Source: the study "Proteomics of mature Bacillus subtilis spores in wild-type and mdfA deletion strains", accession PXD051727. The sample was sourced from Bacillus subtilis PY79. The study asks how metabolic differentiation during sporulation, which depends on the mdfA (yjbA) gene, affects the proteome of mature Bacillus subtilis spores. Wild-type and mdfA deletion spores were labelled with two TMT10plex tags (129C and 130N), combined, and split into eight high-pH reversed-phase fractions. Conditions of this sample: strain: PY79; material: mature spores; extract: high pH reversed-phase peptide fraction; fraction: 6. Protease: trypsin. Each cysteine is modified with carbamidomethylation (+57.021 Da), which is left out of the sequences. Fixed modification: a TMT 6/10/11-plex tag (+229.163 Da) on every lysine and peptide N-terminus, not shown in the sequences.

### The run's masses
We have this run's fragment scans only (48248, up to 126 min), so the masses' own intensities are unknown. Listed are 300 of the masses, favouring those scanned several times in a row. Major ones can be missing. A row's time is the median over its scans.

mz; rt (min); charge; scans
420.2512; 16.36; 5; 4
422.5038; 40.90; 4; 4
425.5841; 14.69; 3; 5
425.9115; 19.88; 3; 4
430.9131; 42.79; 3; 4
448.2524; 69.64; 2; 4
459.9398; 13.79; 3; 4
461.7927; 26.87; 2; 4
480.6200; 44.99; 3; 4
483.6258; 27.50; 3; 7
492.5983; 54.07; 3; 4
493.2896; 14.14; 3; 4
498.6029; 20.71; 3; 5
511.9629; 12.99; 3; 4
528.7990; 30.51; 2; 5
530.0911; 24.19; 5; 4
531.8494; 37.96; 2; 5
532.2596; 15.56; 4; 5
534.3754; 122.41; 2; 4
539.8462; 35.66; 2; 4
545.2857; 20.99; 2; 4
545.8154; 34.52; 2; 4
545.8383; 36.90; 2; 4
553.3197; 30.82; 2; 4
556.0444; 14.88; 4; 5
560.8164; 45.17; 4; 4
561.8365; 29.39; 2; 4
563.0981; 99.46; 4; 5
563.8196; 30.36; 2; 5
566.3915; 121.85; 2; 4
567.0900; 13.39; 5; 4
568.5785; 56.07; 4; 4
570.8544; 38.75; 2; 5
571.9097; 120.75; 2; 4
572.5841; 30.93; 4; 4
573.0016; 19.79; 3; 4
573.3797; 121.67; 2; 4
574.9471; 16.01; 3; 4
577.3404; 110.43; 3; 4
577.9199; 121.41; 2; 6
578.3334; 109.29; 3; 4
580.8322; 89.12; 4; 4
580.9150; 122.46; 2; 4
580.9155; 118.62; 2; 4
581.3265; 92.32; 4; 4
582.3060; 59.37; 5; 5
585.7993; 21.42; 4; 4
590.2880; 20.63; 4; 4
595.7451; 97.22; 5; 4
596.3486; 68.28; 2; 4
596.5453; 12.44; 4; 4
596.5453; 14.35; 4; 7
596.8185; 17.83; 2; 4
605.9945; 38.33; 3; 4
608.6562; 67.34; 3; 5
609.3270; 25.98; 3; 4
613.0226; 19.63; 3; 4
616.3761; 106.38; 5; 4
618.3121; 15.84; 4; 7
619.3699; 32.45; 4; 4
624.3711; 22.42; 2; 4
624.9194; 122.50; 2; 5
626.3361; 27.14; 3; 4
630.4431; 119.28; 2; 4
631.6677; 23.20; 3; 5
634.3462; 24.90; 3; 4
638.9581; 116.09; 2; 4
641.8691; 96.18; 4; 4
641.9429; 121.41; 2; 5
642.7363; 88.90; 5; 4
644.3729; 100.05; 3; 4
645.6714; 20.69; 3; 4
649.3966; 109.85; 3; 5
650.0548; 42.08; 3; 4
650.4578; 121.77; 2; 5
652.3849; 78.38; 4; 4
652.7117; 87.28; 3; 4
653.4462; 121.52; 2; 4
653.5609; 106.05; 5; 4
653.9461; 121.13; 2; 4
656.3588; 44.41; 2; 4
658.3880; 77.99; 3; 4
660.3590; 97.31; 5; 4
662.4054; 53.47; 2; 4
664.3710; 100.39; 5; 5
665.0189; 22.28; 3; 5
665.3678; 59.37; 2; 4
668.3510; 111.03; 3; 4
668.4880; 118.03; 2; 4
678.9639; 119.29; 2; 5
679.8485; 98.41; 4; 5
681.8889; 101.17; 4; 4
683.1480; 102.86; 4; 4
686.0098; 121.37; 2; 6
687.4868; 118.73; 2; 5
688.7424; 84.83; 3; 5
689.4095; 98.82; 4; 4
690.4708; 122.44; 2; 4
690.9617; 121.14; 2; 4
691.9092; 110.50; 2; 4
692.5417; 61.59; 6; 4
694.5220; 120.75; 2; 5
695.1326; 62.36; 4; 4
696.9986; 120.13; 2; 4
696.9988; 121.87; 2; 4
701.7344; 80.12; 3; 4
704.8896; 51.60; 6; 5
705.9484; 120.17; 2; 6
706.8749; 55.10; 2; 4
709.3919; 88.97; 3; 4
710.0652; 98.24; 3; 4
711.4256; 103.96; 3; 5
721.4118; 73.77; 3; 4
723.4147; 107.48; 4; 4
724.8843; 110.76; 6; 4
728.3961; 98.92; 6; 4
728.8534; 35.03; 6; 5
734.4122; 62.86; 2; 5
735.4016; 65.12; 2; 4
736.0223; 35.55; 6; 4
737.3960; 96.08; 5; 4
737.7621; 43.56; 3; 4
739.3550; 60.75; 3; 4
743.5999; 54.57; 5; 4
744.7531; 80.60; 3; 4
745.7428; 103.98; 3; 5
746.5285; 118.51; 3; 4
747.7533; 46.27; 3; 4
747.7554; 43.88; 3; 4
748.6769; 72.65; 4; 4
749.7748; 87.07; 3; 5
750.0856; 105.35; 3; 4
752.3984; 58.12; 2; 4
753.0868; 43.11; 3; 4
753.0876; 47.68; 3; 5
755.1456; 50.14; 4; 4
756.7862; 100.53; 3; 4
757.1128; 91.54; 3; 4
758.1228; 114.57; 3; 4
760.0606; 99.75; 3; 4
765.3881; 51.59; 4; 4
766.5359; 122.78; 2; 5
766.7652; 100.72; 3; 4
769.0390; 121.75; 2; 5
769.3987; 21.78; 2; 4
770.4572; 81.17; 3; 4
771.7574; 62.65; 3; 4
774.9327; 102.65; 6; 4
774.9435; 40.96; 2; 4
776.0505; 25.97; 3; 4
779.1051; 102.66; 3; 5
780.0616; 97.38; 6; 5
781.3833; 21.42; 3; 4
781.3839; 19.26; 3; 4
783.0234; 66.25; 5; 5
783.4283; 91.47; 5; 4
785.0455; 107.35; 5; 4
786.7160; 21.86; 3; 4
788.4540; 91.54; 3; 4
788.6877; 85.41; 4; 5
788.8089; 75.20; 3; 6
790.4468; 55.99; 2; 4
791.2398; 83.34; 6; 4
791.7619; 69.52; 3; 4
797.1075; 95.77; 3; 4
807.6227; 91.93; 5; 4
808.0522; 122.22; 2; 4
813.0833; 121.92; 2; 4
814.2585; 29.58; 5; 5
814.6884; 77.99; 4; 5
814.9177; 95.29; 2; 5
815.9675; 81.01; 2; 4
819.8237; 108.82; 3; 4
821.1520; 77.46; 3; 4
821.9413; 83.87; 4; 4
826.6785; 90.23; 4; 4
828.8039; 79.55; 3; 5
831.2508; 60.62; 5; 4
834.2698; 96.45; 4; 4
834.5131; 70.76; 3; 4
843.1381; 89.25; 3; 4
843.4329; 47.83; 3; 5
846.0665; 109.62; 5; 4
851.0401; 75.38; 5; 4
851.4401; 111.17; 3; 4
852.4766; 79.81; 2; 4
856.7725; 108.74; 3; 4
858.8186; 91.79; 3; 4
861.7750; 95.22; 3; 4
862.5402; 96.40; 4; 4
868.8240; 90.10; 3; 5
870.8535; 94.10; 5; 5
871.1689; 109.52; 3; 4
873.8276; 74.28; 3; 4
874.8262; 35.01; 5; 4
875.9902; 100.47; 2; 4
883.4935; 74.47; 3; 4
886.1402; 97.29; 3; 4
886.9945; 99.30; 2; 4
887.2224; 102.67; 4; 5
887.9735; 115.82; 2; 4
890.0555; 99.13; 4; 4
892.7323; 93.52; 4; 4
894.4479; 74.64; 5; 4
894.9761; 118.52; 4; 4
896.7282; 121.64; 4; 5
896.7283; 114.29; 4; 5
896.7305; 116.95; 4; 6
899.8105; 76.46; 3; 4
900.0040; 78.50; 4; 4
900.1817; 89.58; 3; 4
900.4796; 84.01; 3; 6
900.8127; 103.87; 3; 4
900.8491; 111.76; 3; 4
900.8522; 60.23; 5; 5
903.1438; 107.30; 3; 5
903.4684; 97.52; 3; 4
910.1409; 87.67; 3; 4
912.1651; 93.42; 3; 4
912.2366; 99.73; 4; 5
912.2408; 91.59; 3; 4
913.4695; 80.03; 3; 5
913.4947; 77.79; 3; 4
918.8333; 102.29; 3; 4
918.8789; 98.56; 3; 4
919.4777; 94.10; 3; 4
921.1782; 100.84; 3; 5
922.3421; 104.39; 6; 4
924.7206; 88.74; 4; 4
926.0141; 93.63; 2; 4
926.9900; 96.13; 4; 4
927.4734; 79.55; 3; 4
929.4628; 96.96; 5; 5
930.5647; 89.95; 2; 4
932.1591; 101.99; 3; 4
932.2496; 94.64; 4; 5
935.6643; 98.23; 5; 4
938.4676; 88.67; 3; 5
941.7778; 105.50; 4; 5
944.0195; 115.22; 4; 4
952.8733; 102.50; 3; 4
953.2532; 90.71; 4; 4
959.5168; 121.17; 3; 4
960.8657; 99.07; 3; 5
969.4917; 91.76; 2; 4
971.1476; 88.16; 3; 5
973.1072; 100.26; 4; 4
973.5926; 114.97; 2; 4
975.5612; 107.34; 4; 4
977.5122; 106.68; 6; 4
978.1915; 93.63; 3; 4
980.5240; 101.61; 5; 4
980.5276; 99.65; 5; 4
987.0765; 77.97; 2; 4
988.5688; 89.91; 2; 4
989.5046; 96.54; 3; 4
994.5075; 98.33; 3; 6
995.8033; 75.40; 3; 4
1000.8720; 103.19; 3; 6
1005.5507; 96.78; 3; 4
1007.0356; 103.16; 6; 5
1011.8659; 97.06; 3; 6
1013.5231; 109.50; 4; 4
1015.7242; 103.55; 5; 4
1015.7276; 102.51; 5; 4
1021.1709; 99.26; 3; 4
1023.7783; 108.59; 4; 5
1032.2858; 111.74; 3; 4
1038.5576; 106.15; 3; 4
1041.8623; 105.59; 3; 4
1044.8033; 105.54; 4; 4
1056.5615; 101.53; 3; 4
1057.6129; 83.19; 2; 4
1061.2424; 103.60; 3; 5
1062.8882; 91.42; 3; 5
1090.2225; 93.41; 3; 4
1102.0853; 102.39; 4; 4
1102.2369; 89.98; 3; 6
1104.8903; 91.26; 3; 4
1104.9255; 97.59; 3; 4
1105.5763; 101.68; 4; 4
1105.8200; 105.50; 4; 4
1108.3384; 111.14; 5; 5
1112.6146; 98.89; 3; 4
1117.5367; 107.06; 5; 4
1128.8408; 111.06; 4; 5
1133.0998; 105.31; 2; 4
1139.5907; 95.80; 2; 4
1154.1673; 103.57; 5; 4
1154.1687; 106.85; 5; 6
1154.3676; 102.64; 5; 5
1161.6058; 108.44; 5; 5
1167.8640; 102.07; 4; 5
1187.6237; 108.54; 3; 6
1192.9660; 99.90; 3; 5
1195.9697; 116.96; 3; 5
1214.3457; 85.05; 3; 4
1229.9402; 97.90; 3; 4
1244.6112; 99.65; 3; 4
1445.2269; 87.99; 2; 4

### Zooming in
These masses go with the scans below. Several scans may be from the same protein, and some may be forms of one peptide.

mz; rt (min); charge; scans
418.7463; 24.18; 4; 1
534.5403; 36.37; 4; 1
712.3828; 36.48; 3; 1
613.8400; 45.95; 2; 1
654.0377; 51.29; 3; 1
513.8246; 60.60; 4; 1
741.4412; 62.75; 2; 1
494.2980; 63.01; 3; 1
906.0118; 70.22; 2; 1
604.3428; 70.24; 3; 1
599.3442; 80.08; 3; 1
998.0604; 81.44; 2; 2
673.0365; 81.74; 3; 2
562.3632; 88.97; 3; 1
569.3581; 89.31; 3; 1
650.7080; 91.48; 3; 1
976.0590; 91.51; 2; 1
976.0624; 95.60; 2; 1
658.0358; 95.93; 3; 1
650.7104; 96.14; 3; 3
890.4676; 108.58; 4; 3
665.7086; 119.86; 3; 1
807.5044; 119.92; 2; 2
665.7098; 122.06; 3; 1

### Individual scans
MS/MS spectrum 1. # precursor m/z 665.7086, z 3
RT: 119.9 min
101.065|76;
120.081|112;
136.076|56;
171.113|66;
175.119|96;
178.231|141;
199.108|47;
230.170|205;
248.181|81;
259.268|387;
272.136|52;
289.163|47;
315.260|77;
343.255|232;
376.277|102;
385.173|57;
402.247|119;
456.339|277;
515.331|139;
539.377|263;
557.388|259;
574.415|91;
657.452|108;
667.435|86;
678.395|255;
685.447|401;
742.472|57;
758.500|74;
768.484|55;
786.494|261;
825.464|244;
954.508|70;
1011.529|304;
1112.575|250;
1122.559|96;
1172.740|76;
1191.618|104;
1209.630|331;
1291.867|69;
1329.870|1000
Annotated peaks: y1 +R = 175.119; y2 +N = 289.163; y3 +I = 402.247; y4 +I = 515.331; y5 +Y = 678.395; y6 +F = 825.464; y7 +E = 954.508; y8 +G = 1011.529; y9 +T = 1112.575; y10 +P = 1209.630; b1 +I = 343.255; b2 +L = 456.339; b3 +T = 557.388; b4 +Q = 685.447; b5 +T = 786.494; y2-NH3 = 272.136; y10-H2O = 1191.618; b3-H2O = 539.377; b4-H2O = 667.435; b5-H2O = 768.484; a1 = 315.260; a4 = 657.452; a5 = 758.500; int(TP-CO) = 171.113; int(TP) = 199.108; int(PTGE) = 385.173; immonium F = 120.081; immonium Y = 136.076; tag ion = 230.170
Call: ILTQTPTGEFYIINR (confidence 99%)
Protein: Putative L,D-transpeptidase YkuD (ykuD, O34816)

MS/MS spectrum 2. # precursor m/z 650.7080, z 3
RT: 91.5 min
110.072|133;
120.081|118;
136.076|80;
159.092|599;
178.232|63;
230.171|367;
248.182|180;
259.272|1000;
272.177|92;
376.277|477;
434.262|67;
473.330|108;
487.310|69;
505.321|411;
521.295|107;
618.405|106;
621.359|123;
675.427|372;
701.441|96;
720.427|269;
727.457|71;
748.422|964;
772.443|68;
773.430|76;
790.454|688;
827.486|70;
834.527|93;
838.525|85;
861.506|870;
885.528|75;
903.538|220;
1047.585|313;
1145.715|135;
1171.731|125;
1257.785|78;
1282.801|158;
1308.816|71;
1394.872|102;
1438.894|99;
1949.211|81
Annotated peaks: y1 +K = 376.277; y2 +E = 505.321; y3 +I = 618.405; y4 +G = 675.427; y5 +D = 790.454; y6 +L = 903.538; b2 +GF = 434.262; b3 +S = 521.295; b5 +QV = 748.422; b6 +L = 861.506; b7 +W = 1047.585; y2-H2O = 487.310; y5-H2O = 772.443; y5-NH3 = 773.430; y6-H2O = 885.528; a5 = 720.427; immonium F = 120.081; immonium W = 159.092; tag ion = 230.171
Call: GFSQVLWLDGIEK (confidence 99%)
Protein: Branched-chain-amino-acid aminotransferase 2 (ilvK, P39576)

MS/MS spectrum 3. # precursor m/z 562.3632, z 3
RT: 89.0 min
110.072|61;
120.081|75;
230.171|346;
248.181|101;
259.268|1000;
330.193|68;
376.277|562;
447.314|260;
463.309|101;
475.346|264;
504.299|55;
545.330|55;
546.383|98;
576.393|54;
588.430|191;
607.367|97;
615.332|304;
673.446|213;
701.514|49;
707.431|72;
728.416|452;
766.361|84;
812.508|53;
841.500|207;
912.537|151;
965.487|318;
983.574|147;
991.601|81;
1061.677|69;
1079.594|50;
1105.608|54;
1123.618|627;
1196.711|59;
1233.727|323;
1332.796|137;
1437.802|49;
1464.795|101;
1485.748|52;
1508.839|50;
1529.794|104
Annotated peaks: y1 +K = 376.277; y2 +V = 475.346; y3 +I = 588.430; y4 +I = 701.514; b3 +EQQ = 615.332; b4 +L = 728.416; b5 +L = 841.500; b6 +A = 912.537; b7 +A = 983.574; tag ion = 230.171
Call: EQQLLAAIIVK picked at isotope +1 (confidence 99%)
Protein: DNA helicase IV (helD, O32215)

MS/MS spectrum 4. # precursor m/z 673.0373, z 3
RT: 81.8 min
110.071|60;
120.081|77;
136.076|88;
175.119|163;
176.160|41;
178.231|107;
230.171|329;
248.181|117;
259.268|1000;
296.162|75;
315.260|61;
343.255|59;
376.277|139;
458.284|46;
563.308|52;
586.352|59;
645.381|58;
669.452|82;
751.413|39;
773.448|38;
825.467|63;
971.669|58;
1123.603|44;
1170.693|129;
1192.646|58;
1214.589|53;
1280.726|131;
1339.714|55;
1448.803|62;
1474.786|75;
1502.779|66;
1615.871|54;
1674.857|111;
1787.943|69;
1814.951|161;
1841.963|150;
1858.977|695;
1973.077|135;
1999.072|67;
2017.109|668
Annotated peaks: y1 +R = 175.119; y6 = 825.467; y14 = 1674.857; b1 +I = 343.255; b9 = 1192.646; b10 +F = 1339.714; b11 +Y = 1502.779; b12 +I = 1615.871; y10-NH3 = 1214.589; a1 = 315.260; a11 = 1474.786; parent = 2017.109; immonium F = 120.081; immonium Y = 136.076; tag ion = 230.171
Call: ILTQTPTGEFYIINR with a sodium ion in place of a proton (+21.982 Da) (unlocalised) (confidence 40%)
Protein: Putative L,D-transpeptidase YkuD (ykuD, O34816), if the peptide is right

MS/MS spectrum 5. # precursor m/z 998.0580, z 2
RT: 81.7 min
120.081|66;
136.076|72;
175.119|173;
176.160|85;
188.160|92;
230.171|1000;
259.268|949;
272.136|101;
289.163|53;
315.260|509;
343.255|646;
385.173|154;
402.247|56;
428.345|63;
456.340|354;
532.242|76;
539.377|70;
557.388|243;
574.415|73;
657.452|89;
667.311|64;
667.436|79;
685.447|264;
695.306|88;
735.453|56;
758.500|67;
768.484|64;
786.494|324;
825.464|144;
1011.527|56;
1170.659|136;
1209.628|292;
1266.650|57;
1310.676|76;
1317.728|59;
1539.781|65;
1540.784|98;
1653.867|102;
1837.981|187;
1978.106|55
The same neutral mass as scan 1, in a different charge state, but 38 min earlier. Recurring here: that scan's b4, b5, y1, y2, y3, y6, y8 and y10.
Annotated peaks: y1 +R = 175.119; y2 +N = 289.163; y3 +I = 402.247; y6 +FYI = 825.464; y8 +GE = 1011.527; y10 +PT = 1209.628; y11 +T = 1310.676; y13 +TQ = 1539.781; b1 +I = 343.255; b2 +L = 456.340; b3 +T = 557.388; b4 +Q = 685.447; b5 +T = 786.494; b9 = 1170.659; b10 +F = 1317.728; y2-NH3 = 272.136; b3-H2O = 539.377; b4-H2O = 667.436; b5-H2O = 768.484; a1 = 315.260; a2 = 428.345; a4 = 657.452; a5 = 758.500; int(PTGE) = 385.173; int(PTGEF) = 532.242; int(PTGEFY) = 695.306; immonium F = 120.081; immonium Y = 136.076; tag ion = 230.171; y13 iso1 = 1540.784
Call: ILTQTPTGEFYIINR (confidence 99%)
Protein: Putative L,D-transpeptidase YkuD (ykuD, O34816)

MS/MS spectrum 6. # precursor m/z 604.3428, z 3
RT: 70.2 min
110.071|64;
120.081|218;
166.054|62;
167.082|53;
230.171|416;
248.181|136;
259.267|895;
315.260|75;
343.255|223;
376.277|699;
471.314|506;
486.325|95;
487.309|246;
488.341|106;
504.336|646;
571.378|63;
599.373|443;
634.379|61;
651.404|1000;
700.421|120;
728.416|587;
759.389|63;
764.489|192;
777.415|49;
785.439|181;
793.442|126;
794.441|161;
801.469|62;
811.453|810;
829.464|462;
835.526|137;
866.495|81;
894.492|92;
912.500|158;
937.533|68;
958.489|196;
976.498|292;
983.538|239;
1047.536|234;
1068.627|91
Annotated peaks: y1 +K = 376.277; y2 +Q = 504.336; y3 +F = 651.404; y4 +L = 764.489; y5 +A = 835.526; b1 +L = 343.255; b2 +Q = 471.314; b3 +Q = 599.373; b4 +E = 728.416; b5 +T = 829.464; b6 +M[Oxidation] = 976.498; b7 +A = 1047.536; y2-H2O = 486.325; y2-NH3 = 487.309; y3-NH3 = 634.379; b5-H2O = 811.453; b6-CH4SO = 912.500; b6-H2O = 958.489; b7-CH4SO = 983.538; a1 = 315.260; a3 = 571.378; a4 = 700.421; a5 = 801.469; immonium F = 120.081; tag ion = 230.171
Call: LQQETM[Oxidation]ALFQK (confidence 99%)
Protein: Membrane protein insertase MisCA (misCA, Q01625)

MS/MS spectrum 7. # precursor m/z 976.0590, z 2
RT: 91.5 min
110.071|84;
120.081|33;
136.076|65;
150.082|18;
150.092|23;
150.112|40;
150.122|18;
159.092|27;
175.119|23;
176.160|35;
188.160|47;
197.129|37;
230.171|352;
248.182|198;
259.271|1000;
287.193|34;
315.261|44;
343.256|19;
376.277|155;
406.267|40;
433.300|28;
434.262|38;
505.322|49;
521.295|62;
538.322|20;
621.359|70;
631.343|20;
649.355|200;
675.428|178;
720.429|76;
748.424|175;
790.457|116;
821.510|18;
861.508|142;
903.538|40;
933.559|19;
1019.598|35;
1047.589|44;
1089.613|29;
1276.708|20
Annotated peaks: y1 +K = 376.277; y2 +E = 505.322; y4 +GI = 675.428; y5 +D = 790.457; y6 +L = 903.538; y7 +W = 1089.613; b1 +G = 287.193; b2 +F = 434.262; b3 +S = 521.295; b4 +Q = 649.355; b5 +V = 748.424; b6 +L = 861.508; b7 +W = 1047.589; b4-H2O = 631.343; a2 = 406.267; a4 = 621.359; a5 = 720.429; a7 = 1019.598; immonium F = 120.081; immonium W = 159.092; tag ion = 230.171
Call: GFSQVLWLDGIEK picked at isotope +1 (confidence 99%)
Protein: Branched-chain-amino-acid aminotransferase 2 (ilvK, P39576)

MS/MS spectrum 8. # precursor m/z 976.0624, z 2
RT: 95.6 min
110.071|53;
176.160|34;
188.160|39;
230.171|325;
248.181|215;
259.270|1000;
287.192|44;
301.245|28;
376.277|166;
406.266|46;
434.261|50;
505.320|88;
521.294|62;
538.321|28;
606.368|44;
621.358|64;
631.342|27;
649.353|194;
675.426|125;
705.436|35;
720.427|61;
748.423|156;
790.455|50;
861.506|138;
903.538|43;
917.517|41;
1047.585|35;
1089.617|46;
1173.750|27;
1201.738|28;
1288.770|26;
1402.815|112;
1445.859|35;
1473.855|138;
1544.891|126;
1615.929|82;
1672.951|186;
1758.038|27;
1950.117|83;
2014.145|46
Annotated peaks: y1 +K = 376.277; y2 +E = 505.320; y4 +GI = 675.426; y5 +D = 790.455; y6 +L = 903.538; y7 +W = 1089.617; b1 +G = 287.192; b2 +F = 434.261; b3 +S = 521.294; b4 +Q = 649.353; b5 +V = 748.423; b6 +L = 861.506; b7 +W = 1047.585; b4-H2O = 631.342; a2 = 406.266; a4 = 621.358; a5 = 720.427; parent = 1950.117; tag ion = 230.171
Call: GFSQVLWLDGIEK picked at isotope +1 (confidence 99%)
Protein: Branched-chain-amino-acid aminotransferase 2 (ilvK, P39576)

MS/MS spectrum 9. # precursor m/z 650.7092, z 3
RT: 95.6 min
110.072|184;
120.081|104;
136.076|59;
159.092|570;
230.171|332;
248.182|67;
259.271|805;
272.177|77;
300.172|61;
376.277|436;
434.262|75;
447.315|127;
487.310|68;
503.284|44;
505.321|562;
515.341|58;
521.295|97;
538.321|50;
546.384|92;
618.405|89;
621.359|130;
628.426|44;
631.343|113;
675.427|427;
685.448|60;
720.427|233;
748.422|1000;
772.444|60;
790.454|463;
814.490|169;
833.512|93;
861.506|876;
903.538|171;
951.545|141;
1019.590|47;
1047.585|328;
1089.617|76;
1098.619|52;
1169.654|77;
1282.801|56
The same precursor as scan 2, but 4 min later. Recurring here: that scan's b6, b7, y1, y2, y3, y4, y5 and y6.
Annotated peaks: y1 +K = 376.277; y2 +E = 505.321; y3 +I = 618.405; y4 +G = 675.427; y5 +D = 790.454; y6 +L = 903.538; y7 +W = 1089.617; b2 +GF = 434.262; b3 +S = 521.295; b5 +QV = 748.422; b6 +L = 861.506; b7 +W = 1047.585; y2-H2O = 487.310; y5-H2O = 772.444; b3-H2O = 503.284; b4-H2O = 631.343; a5 = 720.427; a6 = 833.512; a7 = 1019.590; int(LW-CO) = 272.177; int(LW) = 300.172; immonium F = 120.081; immonium W = 159.092; tag ion = 230.171
Call: GFSQVLWLDGIEK (confidence 99%)
Protein: Branched-chain-amino-acid aminotransferase 2 (ilvK, P39576)

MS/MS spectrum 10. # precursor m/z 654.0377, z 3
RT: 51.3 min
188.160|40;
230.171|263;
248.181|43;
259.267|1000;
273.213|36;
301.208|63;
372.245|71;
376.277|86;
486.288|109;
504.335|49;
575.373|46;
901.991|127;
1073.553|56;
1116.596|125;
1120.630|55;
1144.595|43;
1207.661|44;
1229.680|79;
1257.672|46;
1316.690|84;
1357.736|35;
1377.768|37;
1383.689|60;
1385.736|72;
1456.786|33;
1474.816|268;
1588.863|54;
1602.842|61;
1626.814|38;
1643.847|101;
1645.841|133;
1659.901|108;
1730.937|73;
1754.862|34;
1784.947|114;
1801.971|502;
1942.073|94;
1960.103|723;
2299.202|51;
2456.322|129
Annotated peaks: no ion series assigned
Call: unknown

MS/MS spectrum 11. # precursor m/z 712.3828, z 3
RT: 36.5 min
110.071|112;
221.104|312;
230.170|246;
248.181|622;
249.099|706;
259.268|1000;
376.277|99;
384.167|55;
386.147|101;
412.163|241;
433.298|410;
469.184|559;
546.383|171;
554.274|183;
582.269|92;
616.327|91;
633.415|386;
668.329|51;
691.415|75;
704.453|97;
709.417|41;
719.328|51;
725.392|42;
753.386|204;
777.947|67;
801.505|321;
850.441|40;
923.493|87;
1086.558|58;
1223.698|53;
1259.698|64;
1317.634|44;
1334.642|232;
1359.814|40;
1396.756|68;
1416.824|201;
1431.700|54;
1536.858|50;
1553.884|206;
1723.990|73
Annotated peaks: y1 +K = 376.277; y2 +G = 433.298; y3 +I = 546.383; y4 +S = 633.415; y5 +A = 704.453; y6 +P = 801.505; b10 = 1334.642; b11 +P = 1431.700; immonium H = 110.071; tag ion = 230.170
Call: QHYGIHGTN[Ammonia-loss]NPASIGK (confidence 15%) / QHYGIHGTNN[Ammonia-loss]PASIGK (confidence 15%) / Q[Ammonia-loss]HYGIHGTNNPASIGK (confidence 10%)
Positional isomers that this scan does not fully resolve.
Protein: Putative L,D-transpeptidase YkuD (ykuD, O34816), if the peptide is right

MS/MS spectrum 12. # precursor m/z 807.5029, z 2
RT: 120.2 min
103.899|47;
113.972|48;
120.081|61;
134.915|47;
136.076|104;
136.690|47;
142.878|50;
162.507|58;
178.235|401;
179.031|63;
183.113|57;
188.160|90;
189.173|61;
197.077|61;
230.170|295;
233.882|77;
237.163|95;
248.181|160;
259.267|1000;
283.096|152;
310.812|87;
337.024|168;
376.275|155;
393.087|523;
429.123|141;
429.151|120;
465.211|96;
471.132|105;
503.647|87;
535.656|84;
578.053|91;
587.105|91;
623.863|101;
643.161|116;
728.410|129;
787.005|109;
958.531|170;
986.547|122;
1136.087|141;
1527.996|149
Annotated peaks: no ion series assigned
Call: no confident match

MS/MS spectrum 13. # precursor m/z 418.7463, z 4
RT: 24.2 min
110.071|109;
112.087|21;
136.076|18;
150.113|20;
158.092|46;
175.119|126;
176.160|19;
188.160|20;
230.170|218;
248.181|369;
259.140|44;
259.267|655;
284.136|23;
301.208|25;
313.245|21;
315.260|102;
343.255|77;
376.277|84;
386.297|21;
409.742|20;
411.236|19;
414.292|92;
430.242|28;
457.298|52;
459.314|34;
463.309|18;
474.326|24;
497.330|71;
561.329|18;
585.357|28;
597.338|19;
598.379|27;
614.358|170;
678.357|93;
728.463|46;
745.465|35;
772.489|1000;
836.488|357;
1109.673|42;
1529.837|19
Annotated peaks: no ion series assigned
Call: none found

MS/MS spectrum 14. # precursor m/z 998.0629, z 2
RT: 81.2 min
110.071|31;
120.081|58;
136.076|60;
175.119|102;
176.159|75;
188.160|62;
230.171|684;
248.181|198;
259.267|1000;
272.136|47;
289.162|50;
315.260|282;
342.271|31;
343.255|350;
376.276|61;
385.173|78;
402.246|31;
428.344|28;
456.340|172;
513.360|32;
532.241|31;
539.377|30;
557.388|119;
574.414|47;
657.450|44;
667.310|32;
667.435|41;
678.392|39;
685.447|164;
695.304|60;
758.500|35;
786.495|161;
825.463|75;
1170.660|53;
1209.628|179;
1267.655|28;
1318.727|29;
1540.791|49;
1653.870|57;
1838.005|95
The same neutral mass as scan 1, at another charge, but 39 min earlier. Recurring here: scan 1's b4, b5, y1, y2, y3, y5, y6 and y10.
Annotated peaks: y1 +R = 175.119; y2 +N = 289.162; y3 +I = 402.246; y5 +YI = 678.392; y6 +F = 825.463; y10 = 1209.628; b1 +I = 343.255; b2 +L = 456.340; b3 +T = 557.388; b4 +Q = 685.447; b5 +T = 786.495; b9 = 1170.660; y2-NH3 = 272.136; b3-H2O = 539.377; b4-H2O = 667.435; a1 = 315.260; a2 = 428.344; a4 = 657.450; a5 = 758.500; int(PTGE) = 385.173; int(PTGEF) = 532.241; int(PTGEFY) = 695.304; immonium F = 120.081; immonium Y = 136.076; tag ion = 230.171
Call: ILTQTPTGEFYIINR (confidence 99%)
Protein: Putative L,D-transpeptidase YkuD (ykuD, O34816)

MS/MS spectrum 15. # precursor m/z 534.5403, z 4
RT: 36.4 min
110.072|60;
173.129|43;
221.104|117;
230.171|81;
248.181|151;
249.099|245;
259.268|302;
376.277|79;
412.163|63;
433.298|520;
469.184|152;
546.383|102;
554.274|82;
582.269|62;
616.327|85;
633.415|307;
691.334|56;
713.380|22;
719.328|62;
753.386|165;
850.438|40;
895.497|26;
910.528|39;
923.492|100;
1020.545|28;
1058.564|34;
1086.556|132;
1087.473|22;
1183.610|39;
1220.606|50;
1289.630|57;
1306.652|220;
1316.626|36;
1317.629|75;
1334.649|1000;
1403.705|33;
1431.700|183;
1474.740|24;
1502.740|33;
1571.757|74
Annotated peaks: y1 +K = 376.277; y2 +G = 433.298; y3 +I = 546.383; y4 +S = 633.415; b9 = 1220.606; b10 +N = 1334.649; b11 +P = 1431.700; b12 +A = 1502.740; b10-H2O = 1316.626; b10-NH3 = 1317.629; b13-H2O = 1571.757; a10 = 1306.652; a11 = 1403.705; a12 = 1474.740; immonium H = 110.072; tag ion = 230.171
Call: QHYGIHGTN[Ammonia-loss]NPASIGK (confidence 15%) / Q[Ammonia-loss]HYGIHGTNNPASIGK (confidence 15%) / QHYGIHGTNN[Ammonia-loss]PASIGK (confidence 10%)
Positional isomers that this scan does not fully resolve.
Protein: Putative L,D-transpeptidase YkuD (ykuD, O34816), if the peptide is right

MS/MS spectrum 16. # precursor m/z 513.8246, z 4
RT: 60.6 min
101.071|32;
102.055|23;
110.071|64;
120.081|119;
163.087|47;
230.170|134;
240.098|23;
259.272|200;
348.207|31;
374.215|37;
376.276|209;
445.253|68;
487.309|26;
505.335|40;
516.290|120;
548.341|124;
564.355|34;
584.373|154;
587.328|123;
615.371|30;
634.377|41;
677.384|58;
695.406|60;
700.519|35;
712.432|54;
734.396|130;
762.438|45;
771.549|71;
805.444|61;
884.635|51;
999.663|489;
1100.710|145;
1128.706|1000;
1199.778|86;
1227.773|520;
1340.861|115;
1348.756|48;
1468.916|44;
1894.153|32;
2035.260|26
Annotated peaks: y1 +K = 376.276; y3 +AH = 584.373; y4 +Q = 712.432; b2 +KI = 700.519; b3 +A = 771.549; b4 +I = 884.635; b5 +D = 999.663; b6 +E = 1128.706; b7 +V = 1227.773; b8 +I = 1340.861; b9 +Q = 1468.916; y4-NH3 = 695.406; y4-NH3^2+ = 348.207; a6 = 1100.710; a7 = 1199.778; immonium Q = 101.071; immonium E = 102.055; immonium H = 110.071; tag ion = 230.170
Call: KIAIDEVIQAHK (confidence 99%)
Protein: Branched-chain-amino-acid aminotransferase 2 (ilvK, P39576)

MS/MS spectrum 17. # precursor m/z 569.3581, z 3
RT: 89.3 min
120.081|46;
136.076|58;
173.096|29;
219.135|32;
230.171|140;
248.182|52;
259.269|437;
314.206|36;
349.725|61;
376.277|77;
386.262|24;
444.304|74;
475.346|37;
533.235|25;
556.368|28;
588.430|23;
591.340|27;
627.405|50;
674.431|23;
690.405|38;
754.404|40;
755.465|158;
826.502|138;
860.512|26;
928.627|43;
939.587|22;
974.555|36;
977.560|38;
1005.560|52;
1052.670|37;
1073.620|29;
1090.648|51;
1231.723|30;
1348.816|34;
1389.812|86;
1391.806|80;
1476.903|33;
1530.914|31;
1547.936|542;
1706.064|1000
Annotated peaks: y1 +K = 376.277; y2 +V = 475.346; y3 +I = 588.430; b7 = 1005.560; b9 +II = 1231.723; a7 = 977.560; parent = 1706.064; tag ion = 230.171
Call: EQQLLAAIIVK, carrying a sodium ion in place of a proton (+21.982 Da) at an undetermined site (confidence 35%)
Protein: DNA helicase IV (helD, O32215), if the peptide is right

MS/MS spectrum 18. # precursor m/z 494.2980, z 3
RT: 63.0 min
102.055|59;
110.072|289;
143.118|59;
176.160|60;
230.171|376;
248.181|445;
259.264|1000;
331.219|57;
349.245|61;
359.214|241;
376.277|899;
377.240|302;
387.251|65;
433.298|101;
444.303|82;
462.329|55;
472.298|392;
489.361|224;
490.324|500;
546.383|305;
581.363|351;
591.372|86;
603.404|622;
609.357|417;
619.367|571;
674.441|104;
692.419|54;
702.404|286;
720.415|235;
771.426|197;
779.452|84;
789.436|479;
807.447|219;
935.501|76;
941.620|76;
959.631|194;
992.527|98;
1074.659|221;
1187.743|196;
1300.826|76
Annotated peaks: y1 +K = 376.277; y2 +L = 489.361; y3 +G = 546.383; y4 +G = 603.404; y5 +A = 674.441; b1 +F = 377.240; b2 +L = 490.324; b3 +E = 619.367; b4 +T = 720.415; b5 +S = 807.447; b7 +AG = 935.501; b8 +G = 992.527; b4-H2O = 702.404; b5-H2O = 789.436; a1 = 349.245; a2 = 462.329; a3 = 591.372; a4 = 692.419; a5 = 779.452; immonium E = 102.055; tag ion = 230.171
Call: FLETSAGGLK (confidence 99%)
Protein: DNA helicase IV (helD, O32215)

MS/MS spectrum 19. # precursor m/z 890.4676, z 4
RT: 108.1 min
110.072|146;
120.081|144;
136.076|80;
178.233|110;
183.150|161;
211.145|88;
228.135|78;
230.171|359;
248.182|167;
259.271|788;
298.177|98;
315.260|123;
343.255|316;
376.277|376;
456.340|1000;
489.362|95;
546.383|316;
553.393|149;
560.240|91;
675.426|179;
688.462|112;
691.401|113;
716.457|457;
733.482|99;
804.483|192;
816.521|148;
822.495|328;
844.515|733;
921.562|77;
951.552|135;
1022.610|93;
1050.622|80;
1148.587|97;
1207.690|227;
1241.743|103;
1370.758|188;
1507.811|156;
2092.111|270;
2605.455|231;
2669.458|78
Annotated peaks: y1 +K = 376.277; y2 +L = 489.362; y3 +G = 546.383; y4 +E = 675.426; y5 +F = 822.495; y6 +V = 921.562; y7 +T = 1022.610; y9 +GQ = 1207.690; y10 +Y = 1370.758; y11 +H = 1507.811; b1 +I = 343.255; b2 +I = 456.340; b3 +P = 553.393; b4 +Y = 716.457; b5 +Q = 844.515; y5-H2O = 804.483; y17-CH4SO = 2092.111; a1 = 315.260; a4 = 688.462; a5 = 816.521; int(IP-CO) = 183.150; int(IP) = 211.145; int(PLS) = 298.177; int(PLSM[Oxidation]D) = 560.240; immonium H = 110.072; immonium F = 120.081; immonium Y = 136.076; tag ion = 230.171
Call: IIPYQPLSM[Oxidation]DPAAM[Oxidation]VYHYGQTVFEGLK (confidence 99%)
Protein: Branched-chain-amino-acid aminotransferase 2 (ilvK, P39576)

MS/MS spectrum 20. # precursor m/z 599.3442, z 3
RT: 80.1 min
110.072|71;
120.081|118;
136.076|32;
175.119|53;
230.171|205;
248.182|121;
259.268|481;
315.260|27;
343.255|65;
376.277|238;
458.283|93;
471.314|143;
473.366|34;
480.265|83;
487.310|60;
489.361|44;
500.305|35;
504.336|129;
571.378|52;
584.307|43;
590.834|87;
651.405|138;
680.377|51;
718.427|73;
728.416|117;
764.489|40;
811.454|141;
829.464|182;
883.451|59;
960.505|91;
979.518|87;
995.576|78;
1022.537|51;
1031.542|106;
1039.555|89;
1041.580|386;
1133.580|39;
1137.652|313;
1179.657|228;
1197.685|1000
Annotated peaks: y1 +K = 376.277; y2 +Q = 504.336; y3 +F = 651.405; y4 +L = 764.489; b1 +L = 343.255; b2 +Q = 471.314; b4 +QE = 728.416; b5 +T = 829.464; b6 +M = 960.505; b7 +A = 1031.542; y2-NH3 = 487.310; b5-H2O = 811.454; a1 = 315.260; a3 = 571.378; immonium F = 120.081; tag ion = 230.171
Call: LQQETMALFQK picked at isotope +1 (confidence 99%)
Protein: Membrane protein insertase MisCA (misCA, Q01625)

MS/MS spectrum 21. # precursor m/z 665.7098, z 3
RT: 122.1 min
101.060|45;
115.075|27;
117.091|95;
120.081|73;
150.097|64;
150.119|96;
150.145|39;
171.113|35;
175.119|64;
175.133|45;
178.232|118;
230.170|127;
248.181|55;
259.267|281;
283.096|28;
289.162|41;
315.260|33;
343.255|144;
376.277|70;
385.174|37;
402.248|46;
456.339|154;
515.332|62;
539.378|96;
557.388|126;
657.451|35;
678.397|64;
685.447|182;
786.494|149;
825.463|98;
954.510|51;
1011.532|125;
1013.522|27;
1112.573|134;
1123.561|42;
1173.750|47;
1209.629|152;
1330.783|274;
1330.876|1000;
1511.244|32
Same precursor as scan 1, but 2 min later. Recurring here: scan 1's y3, y4, y5, y6, y7, y8, y9 and y10.
Annotated peaks: y1 +R = 175.119; y2 +N = 289.162; y3 +I = 402.248; y4 +I = 515.332; y5 +Y = 678.397; y6 +F = 825.463; y7 +E = 954.510; y8 +G = 1011.532; y9 +T = 1112.573; y10 +P = 1209.629; b1 +I = 343.255; b2 +L = 456.339; b3 +T = 557.388; b4 +Q = 685.447; b5 +T = 786.494; b3-H2O = 539.378; a1 = 315.260; a4 = 657.451; int(PTGE) = 385.174; immonium F = 120.081; tag ion = 230.170
Call: ILTQTPTGEFYIINR (confidence 99%)
Protein: Putative L,D-transpeptidase YkuD (ykuD, O34816)

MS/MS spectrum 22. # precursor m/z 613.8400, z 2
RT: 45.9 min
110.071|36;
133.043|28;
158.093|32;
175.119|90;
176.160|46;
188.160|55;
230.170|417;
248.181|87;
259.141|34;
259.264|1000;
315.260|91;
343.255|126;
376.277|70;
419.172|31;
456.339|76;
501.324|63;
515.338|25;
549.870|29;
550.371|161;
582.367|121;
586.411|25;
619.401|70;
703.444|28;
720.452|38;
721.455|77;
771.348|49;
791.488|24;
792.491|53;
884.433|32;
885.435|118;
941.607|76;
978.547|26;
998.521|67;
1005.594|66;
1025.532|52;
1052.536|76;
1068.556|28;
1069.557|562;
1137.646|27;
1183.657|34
Annotated peaks: y1 +R = 175.119; y6 = 771.348; y7 +L = 884.433; b1 +L = 343.255; b2 +L = 456.339; b3 +Y = 619.401; b4 +T = 720.452; b5 +A = 791.488; y1-NH3 = 158.093; y2-NH3 = 259.141; y3-NH3 = 419.172; a1 = 315.260; immonium C(cam) = 133.043; tag ion = 230.170
Call: LLYTACTR (confidence 99%)
Protein: DNA helicase IV (helD, O32215)

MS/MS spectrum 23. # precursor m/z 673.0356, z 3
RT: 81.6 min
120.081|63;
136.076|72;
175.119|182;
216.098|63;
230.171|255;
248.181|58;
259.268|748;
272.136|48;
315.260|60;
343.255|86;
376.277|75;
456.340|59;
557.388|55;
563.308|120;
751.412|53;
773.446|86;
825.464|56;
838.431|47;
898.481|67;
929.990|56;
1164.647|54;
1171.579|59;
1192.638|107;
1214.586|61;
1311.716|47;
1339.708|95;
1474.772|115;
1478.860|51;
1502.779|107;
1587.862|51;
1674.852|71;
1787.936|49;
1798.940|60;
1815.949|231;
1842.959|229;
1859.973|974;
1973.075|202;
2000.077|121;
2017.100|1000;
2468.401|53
Relative to scan 14, the neutral mass is about 21.97 Da heavier. Shared peaks include scan 14's b1, b2, b3, y1 and y6. Moved by the same mass: that scan's b9 to 1192.638.
Annotated peaks: y1 +R = 175.119; y6 = 825.464; y14 = 1674.852; b1 +I = 343.255; b2 +L = 456.340; b3 +T = 557.388; b9 = 1192.638; b10 +F = 1339.708; b11 +Y = 1502.779; y2-NH3 = 272.136; y10-NH3 = 1214.586; a1 = 315.260; a9 = 1164.647; a10 = 1311.716; a11 = 1474.772; parent = 2017.100; immonium F = 120.081; immonium Y = 136.076; tag ion = 230.171
Call: ILTQTPTGEFYIINR and a sodium ion in place of a proton (+21.982 Da), position not fixed by the fragments (confidence 90%)
Protein: Putative L,D-transpeptidase YkuD (ykuD, O34816)

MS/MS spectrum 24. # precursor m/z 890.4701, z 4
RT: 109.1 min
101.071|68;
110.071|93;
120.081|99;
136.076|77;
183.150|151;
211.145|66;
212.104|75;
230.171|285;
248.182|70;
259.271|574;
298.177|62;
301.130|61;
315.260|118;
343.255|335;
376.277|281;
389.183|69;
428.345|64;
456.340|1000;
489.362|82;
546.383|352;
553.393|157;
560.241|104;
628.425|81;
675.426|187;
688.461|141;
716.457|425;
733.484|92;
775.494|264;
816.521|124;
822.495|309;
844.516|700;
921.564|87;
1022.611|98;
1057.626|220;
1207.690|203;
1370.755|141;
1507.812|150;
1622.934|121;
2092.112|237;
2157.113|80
The same precursor as scan 19. The peaks in common include that scan's y3, y4, y5, y6, y7, y9, y10 and y11.
Annotated peaks: y1 +K = 376.277; y2 +L = 489.362; y3 +G = 546.383; y4 +E = 675.426; y5 +F = 822.495; y6 +V = 921.564; y7 +T = 1022.611; y9 +GQ = 1207.690; y10 +Y = 1370.755; y11 +H = 1507.812; b1 +I = 343.255; b2 +I = 456.340; b3 +P = 553.393; b4 +Y = 716.457; b5 +Q = 844.516; y17-CH4SO = 2092.112; a1 = 315.260; a2 = 428.345; a4 = 688.461; a5 = 816.521; int(IP-CO) = 183.150; int(IP) = 211.145; int(PLS) = 298.177; int(YH) = 301.130; int(PYQ) = 389.183; int(PLSM[Oxidation]D) = 560.241; immonium Q = 101.071; immonium H = 110.071; immonium F = 120.081; immonium Y = 136.076; tag ion = 230.171
Call: IIPYQPLSM[Oxidation]DPAAM[Oxidation]VYHYGQTVFEGLK (confidence 99%)
Protein: Branched-chain-amino-acid aminotransferase 2 (ilvK, P39576)

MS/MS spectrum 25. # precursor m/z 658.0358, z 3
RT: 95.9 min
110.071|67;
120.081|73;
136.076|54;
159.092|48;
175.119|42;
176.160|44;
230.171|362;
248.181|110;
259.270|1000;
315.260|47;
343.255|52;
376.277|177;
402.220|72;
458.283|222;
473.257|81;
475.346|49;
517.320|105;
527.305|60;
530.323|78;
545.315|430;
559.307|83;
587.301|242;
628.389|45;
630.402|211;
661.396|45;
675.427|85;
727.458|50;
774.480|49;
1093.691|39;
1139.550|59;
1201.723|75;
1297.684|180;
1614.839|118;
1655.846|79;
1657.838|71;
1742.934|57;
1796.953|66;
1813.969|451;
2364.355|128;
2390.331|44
Annotated peaks: no ion series assigned
Call: unidentified

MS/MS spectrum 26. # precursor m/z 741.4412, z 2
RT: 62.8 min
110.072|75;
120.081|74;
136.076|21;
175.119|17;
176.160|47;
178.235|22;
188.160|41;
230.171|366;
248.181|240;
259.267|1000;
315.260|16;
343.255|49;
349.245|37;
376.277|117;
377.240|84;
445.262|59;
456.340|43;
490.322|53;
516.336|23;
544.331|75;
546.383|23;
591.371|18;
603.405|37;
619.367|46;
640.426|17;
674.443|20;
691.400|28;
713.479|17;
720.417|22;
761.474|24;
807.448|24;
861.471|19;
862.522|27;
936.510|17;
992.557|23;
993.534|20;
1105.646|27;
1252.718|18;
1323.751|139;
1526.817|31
Annotated peaks: y1 +K = 376.277; y3 +GL = 546.383; y4 +G = 603.405; y5 +A = 674.443; y6 +S = 761.474; y7 +T = 862.522; b1 +F = 377.240; b2 +L = 490.322; b3 +E = 619.367; b4 +T = 720.417; b5 +S = 807.448; a1 = 349.245; a3 = 591.371; immonium F = 120.081; tag ion = 230.171
Call: FLETSAGGLK picked at isotope +1 (confidence 99%)
Protein: DNA helicase IV (helD, O32215)

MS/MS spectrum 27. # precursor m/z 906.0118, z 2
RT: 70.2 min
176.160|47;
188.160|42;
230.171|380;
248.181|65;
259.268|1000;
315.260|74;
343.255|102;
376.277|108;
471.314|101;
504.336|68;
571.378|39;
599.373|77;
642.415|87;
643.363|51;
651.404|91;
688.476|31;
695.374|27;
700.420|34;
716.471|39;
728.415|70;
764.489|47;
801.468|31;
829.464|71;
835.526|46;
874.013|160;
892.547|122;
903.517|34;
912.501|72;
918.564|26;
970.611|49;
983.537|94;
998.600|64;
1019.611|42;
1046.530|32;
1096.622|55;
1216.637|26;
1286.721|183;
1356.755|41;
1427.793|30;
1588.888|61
Same neutral mass as scan 6, at another charge and at about the same time. Recurring here: scan 6's b3, b4, b5, y1, y2, y3, y4 and y5.
Annotated peaks: y1 +K = 376.277; y2 +Q = 504.336; y3 +F = 651.404; y4 +L = 764.489; y5 +A = 835.526; b1 +L = 343.255; b2 +Q = 471.314; b3 +Q = 599.373; b4 +E = 728.415; b5 +T = 829.464; y6-CH4SO = 918.564; y7-CH4SO = 1019.611; b6-CH4SO = 912.501; b7-CH4SO = 983.537; b8-CH4SO = 1096.622; a1 = 315.260; a3 = 571.378; a4 = 700.420; a5 = 801.468; parent-CH4SO^2+ = 874.013; tag ion = 230.171
Call: LQQETM[Oxidation]ALFQK (confidence 99%)
Protein: Membrane protein insertase MisCA (misCA, Q01625)

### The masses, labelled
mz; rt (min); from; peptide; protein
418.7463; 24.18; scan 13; unknown; -
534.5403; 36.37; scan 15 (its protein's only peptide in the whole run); QHYGIHGTN[Ammonia-loss]NPASIGK (only a guess); ykuD, if the peptide is right (rests on one peptide)
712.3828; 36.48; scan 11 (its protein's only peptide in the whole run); QHYGIHGTN[Ammonia-loss]NPASIGK (only a guess); ykuD, if the peptide is right (rests on one peptide)
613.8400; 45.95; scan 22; LLYTACTR; helD
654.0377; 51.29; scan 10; unknown; -
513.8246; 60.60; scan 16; KIAIDEVIQAHK; ilvK
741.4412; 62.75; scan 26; FLETSAGGLK picked at isotope +1; helD
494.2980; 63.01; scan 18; FLETSAGGLK; helD
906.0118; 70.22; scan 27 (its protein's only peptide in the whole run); LQQETM[Oxidation]ALFQK; misCA (rests on one peptide)
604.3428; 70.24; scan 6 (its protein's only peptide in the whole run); LQQETM[Oxidation]ALFQK; misCA (rests on one peptide)
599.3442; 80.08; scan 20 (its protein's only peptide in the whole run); LQQETMALFQK picked at isotope +1; misCA (rests on one peptide)
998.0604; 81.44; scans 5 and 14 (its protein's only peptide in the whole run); ILTQTPTGEFYIINR; ykuD (rests on one peptide)
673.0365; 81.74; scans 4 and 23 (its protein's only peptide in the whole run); ILTQTPTGEFYIINR + a sodium ion in place of a proton (+21.982 Da) (site open); ykuD (rests on one peptide)
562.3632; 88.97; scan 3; EQQLLAAIIVK picked at isotope +1; helD
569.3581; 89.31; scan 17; EQQLLAAIIVK plus a sodium ion in place of a proton (+21.982 Da), site not determined (only a guess); helD, if the peptide is right
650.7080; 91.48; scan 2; GFSQVLWLDGIEK; ilvK
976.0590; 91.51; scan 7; GFSQVLWLDGIEK picked at isotope +1; ilvK
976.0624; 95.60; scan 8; GFSQVLWLDGIEK picked at isotope +1; ilvK
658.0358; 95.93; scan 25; unknown; -
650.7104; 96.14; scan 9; GFSQVLWLDGIEK; ilvK
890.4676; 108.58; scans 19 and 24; IIPYQPLSM[Oxidation]DPAAM[Oxidation]VYHYGQTVFEGLK; ilvK
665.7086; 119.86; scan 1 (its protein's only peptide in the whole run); ILTQTPTGEFYIINR; ykuD (rests on one peptide)
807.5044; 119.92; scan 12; unknown; -
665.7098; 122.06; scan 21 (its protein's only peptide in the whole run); ILTQTPTGEFYIINR; ykuD (rests on one peptide)

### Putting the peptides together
- Scans 2, 7, 8, 9, 16, 19 and 24: 3 peptides of Branched-chain-amino-acid aminotransferase 2 (ilvK, P39576). These scans cover residues 49-75, 216-228 and 280-291 of its 363 residues.
- Scans 3, 18, 22 and 26: 3 peptides of DNA helicase IV (helD, O32215). These scans cover residues 28-37, 452-462 and 738-745 of its 774 residues. Scan 17 may belong here too.